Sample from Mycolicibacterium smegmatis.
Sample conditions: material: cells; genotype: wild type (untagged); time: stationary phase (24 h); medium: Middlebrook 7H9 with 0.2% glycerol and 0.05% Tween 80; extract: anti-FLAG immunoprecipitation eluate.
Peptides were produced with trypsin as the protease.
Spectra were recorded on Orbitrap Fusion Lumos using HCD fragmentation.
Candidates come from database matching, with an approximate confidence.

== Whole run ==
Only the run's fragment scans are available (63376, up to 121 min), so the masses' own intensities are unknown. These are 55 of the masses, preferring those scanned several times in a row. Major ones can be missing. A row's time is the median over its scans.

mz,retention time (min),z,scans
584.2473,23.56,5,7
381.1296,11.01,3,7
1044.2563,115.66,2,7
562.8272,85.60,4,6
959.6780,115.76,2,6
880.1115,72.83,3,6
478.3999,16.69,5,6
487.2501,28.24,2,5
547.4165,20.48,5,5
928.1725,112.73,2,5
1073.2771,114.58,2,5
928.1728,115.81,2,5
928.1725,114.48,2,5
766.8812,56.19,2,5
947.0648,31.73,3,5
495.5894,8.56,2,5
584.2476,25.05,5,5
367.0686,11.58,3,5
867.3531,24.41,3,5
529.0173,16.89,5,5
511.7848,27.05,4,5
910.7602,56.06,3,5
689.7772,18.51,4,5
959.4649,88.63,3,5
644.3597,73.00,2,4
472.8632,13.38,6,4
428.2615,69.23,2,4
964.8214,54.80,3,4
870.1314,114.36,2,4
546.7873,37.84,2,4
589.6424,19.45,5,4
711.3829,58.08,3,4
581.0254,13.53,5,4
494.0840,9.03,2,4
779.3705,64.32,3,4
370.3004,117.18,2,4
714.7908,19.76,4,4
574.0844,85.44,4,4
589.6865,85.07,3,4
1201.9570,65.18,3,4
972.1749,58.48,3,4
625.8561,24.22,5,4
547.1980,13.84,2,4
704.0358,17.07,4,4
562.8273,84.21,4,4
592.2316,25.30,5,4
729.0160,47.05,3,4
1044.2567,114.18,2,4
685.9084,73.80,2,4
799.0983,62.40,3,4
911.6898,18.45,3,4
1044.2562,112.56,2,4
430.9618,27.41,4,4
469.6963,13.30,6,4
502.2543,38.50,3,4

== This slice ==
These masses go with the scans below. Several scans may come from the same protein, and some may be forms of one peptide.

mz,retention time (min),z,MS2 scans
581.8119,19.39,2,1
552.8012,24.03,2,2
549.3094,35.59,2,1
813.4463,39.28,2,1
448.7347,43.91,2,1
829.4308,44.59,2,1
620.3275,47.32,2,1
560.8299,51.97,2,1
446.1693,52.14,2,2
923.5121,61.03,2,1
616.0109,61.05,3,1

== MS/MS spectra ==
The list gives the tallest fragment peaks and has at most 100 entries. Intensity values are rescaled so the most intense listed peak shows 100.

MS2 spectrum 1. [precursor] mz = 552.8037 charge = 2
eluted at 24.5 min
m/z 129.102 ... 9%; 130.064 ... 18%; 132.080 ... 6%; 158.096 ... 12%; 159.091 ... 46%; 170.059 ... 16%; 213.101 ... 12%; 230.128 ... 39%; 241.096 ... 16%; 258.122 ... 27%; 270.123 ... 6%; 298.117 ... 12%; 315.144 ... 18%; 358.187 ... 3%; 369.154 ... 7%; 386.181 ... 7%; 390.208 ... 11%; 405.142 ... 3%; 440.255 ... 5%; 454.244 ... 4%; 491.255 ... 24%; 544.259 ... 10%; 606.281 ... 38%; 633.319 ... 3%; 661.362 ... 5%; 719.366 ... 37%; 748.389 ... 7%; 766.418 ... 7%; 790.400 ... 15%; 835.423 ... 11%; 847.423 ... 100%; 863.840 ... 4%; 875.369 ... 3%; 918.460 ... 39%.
Call: VGLSSSALSQR, probability 90%
From: ABC-type molybdenum transport system, ATPase component (MSMEG_1046, A0QRA5)
Assignments: 390.21 -> y3; 661.36 -> y6; 748.39 -> y7; 835.42 -> y8; 129.10 -> a2
Further peaks fit a co-eluting peptide: WAGAIDTNTR [z=2] - 258.12 -> b2; 315.14 -> b3; 386.18 -> b4; 491.26 -> y4; 606.28 -> y5; 719.37 -> y6; 790.40 -> y7; 847.42 -> y8; 918.46 -> y9

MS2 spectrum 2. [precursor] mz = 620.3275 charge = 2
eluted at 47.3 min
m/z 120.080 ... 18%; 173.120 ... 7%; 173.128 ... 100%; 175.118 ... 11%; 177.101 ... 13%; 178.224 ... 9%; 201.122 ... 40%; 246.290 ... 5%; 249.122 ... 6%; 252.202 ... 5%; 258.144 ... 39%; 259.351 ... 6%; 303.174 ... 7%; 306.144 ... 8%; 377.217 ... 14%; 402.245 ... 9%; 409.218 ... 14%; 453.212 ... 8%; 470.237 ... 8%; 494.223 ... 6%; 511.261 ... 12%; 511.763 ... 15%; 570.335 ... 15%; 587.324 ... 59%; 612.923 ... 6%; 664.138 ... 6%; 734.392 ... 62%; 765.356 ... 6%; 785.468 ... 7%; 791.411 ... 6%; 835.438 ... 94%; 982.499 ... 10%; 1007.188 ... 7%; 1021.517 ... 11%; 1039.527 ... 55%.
Call: SLGFTFGQNLR, probability 99%
From: Glutamate permease (MSMEG_2726, A0QVX2)
Assignments: 175.12 -> y1; 402.25 -> y3; 587.32 -> y5; 734.39 -> y6; 835.44 -> y7; 982.50 -> y8; 1039.53 -> y9; 201.12 -> b2; 258.14 -> b3; 409.22 -> y7-H2O^2; 1021.52 -> y9-H2O; 511.26 -> y9-H2O^2; 173.13 -> a2; 249.12 -> internal FT; 306.14 -> internal GFT; 453.21 -> internal GFTF; 120.08 -> Imm-F; 511.76 -> y9-H2O^2 iso1

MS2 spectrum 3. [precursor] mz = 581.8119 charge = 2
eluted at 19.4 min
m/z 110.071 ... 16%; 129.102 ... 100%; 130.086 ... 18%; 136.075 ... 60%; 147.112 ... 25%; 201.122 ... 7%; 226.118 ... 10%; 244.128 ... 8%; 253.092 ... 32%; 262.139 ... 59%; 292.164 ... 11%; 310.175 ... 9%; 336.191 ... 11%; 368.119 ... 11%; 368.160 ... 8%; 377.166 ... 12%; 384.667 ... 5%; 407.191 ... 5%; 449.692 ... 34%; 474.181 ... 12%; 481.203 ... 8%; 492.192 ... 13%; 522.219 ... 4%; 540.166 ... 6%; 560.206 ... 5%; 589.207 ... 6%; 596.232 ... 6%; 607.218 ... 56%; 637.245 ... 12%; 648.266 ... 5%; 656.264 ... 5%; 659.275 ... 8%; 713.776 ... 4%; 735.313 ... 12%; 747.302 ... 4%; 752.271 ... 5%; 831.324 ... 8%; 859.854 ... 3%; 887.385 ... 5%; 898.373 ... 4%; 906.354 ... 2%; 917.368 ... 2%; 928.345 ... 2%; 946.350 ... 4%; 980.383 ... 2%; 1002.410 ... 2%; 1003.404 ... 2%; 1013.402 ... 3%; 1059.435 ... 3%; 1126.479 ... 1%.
Call: no reliable match

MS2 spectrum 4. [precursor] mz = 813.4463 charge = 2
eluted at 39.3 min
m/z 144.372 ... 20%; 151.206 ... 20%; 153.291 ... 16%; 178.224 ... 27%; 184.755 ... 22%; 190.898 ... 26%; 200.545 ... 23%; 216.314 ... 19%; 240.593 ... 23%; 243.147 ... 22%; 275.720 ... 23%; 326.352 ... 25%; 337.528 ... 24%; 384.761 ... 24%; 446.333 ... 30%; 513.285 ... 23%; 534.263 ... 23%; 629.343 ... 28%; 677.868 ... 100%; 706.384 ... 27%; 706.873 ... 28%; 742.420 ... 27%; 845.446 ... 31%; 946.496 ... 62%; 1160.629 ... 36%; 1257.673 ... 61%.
Call: LTGPPTITNDGVTIAR, probability 90%
From: Chaperonin-like protein MimG (mimG, A0QTV4)
Assignments: 845.45 -> y8; 946.50 -> y9; 1160.63 -> y11; 1257.67 -> y12; 629.34 -> y12^2; 677.87 -> y13^2; 706.38 -> y14^2

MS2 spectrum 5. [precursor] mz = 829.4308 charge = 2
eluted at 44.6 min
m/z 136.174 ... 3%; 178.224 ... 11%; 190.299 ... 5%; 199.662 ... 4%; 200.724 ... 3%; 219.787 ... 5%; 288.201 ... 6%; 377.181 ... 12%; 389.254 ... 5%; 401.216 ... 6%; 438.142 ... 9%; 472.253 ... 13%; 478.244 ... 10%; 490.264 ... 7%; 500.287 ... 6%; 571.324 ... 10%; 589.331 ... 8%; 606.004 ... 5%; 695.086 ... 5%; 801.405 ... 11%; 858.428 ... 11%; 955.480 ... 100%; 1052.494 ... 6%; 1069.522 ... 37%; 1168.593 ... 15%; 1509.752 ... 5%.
Call: ATFGLVNPGPSAEELR, probability 90%
From: CobQ/CobB/MinD/ParA nucleotide binding domain-containing protein (MSMEG_0053, A0QNI4)
Assignments: 288.20 -> y2; 801.41 -> y7; 858.43 -> y8; 955.48 -> y9; 478.24 -> y9^2; 1069.52 -> y10; 1168.59 -> y11; 377.18 -> b4; 490.26 -> b5; 589.33 -> b6; 1052.49 -> y10-NH3; 472.25 -> b5-H2O; 571.32 -> b6-H2O

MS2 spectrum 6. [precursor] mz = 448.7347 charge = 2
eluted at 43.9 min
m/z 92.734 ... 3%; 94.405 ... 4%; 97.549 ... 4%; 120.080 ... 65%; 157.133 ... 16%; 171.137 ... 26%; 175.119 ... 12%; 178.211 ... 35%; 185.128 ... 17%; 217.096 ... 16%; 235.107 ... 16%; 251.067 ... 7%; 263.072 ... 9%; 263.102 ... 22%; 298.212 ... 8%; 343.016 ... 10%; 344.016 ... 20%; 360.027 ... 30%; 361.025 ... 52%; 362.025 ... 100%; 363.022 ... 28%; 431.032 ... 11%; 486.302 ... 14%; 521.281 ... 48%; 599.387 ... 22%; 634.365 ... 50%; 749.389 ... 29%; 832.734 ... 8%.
Call: FDLAQFR, probability 95%
From: Uncharacterized protein (MSMEI_5926, I7GG31)
Assignments: 175.12 -> y1; 521.28 -> y4; 634.37 -> y5; 749.39 -> y6; 263.10 -> b2; 235.11 -> a2; 120.08 -> Imm-F

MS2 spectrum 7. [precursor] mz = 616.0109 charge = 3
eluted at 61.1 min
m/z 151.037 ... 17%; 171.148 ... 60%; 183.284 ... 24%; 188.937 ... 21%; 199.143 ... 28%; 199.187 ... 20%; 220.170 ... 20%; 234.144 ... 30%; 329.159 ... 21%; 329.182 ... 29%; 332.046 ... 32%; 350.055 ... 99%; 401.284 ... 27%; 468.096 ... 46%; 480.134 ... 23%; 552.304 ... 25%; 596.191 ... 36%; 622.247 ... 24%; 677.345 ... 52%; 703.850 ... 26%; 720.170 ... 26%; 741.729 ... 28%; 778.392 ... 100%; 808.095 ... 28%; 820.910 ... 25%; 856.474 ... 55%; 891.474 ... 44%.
Call: VVASGLLTDVLTSENLSK, probability 90%
From: ABC-type molybdenum transport system, ATPase component (MSMEG_1046, A0QRA5)
Assignments: 234.14 -> y2; 677.35 -> y6; 778.39 -> y7; 891.47 -> y8; 199.14 -> b2; 856.47 -> b9; 171.15 -> a2; 329.18 -> internal ASGL

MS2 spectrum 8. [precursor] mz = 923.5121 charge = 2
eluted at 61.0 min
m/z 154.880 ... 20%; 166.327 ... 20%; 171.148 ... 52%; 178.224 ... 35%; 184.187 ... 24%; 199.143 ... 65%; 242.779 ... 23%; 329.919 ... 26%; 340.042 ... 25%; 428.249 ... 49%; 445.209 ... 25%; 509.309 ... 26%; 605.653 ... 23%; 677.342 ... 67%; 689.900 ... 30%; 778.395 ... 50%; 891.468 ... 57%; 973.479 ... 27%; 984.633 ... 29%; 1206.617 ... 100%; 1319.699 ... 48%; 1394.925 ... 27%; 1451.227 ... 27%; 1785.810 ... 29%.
The same neutral mass as scan 7, in a different charge state and at about the same time. The peaks in common include scan 7's b2, y6, y7 and y8.
Call: VVASGLLTDVLTSENLSK, probability 90%
From: ABC-type molybdenum transport system, ATPase component (MSMEG_1046, A0QRA5)
Assignments: 677.34 -> y6; 778.40 -> y7; 891.47 -> y8; 1206.62 -> y11; 1319.70 -> y12; 199.14 -> b2; 509.31 -> b6-H2O; 171.15 -> a2

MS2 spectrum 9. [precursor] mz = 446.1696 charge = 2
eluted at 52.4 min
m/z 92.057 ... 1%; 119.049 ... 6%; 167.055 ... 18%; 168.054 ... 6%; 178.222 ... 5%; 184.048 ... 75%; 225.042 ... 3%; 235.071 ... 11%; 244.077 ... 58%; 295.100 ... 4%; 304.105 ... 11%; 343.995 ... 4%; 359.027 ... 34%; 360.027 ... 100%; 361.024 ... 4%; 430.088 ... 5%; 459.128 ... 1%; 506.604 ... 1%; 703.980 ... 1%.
Call: unknown

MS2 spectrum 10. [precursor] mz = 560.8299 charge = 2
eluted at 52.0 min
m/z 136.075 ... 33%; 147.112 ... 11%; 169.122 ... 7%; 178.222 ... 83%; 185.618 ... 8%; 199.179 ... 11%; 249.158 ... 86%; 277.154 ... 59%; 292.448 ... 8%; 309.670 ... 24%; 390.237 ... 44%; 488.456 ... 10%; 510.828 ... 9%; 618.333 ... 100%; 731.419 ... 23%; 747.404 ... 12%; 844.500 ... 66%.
Call: YILLPQAFR, probability 90%
From: Glutamate permease (MSMEG_2726, A0QVX2)
Assignments: 618.33 -> y5; 309.67 -> y5^2; 731.42 -> y6; 844.50 -> y7; 277.15 -> b2; 390.24 -> b3; 249.16 -> a2; 136.08 -> Imm-Y

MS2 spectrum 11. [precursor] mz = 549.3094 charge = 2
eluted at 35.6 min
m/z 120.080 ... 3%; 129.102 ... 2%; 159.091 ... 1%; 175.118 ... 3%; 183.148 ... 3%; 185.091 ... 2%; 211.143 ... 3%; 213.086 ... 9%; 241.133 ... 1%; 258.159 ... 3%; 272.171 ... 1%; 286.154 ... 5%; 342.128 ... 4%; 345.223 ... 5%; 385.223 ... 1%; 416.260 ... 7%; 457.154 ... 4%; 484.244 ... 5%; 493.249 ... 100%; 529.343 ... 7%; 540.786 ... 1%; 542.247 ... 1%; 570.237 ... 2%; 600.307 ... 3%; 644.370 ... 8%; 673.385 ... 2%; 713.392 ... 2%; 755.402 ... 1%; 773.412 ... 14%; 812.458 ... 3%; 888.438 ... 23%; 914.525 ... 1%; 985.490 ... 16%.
Call: WVVIGPNGAGK, probability 90%
From: ABC-type molybdenum transport system, ATPase component (MSMEG_1046, A0QRA5)
Assignments: 600.31 -> y7; 713.39 -> y8; 812.46 -> y9; 286.15 -> b2; 385.22 -> b3; 129.10 -> y1-H2O; 258.16 -> a2; 159.09 -> Imm-W
Further peaks fit a co-eluting peptide: IPDEDLAGLR [z=2] - 175.12 -> y1; 211.14 -> b2; 345.22 -> y3; 416.26 -> y4; 529.34 -> y5; 570.24 -> b5; 644.37 -> y6; 773.41 -> y7; 888.44 -> y8; 985.49 -> y9

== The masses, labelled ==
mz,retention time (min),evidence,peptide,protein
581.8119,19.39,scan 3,not assigned,-
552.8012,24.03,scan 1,VGLSSSALSQR,"ABC-type molybdenum transport system, ATPase component (A0QRA5)"
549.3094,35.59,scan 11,WVVIGPNGAGK,"ABC-type molybdenum transport system, ATPase component (A0QRA5)"
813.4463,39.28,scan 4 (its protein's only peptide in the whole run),LTGPPTITNDGVTIAR,mimG (rests on one peptide)
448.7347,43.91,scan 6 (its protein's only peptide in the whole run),FDLAQFR,Uncharacterized protein (I7GG31) (rests on one peptide)
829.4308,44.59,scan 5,ATFGLVNPGPSAEELR,CobQ/CobB/MinD/ParA nucleotide binding domain-containing protein (A0QNI4)
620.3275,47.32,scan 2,SLGFTFGQNLR,Glutamate permease (A0QVX2)
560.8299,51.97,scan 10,YILLPQAFR,Glutamate permease (A0QVX2)
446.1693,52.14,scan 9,not assigned,-
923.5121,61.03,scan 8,VVASGLLTDVLTSENLSK,"ABC-type molybdenum transport system, ATPase component (A0QRA5)"
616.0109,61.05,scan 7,VVASGLLTDVLTSENLSK,"ABC-type molybdenum transport system, ATPase component (A0QRA5)"

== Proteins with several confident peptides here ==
- Scans 1, 7, 8 and 11: 3 peptides of ABC-type molybdenum transport system, ATPase component (MSMEG_1046, A0QRA5). These scans cover residues 44-54, 91-101 and 234-251 of its 282 residues.
- Scans 2 and 10: 2 peptides of Glutamate permease (MSMEG_2726, A0QVX2). These scans cover residues 132-151 of its 226 residues.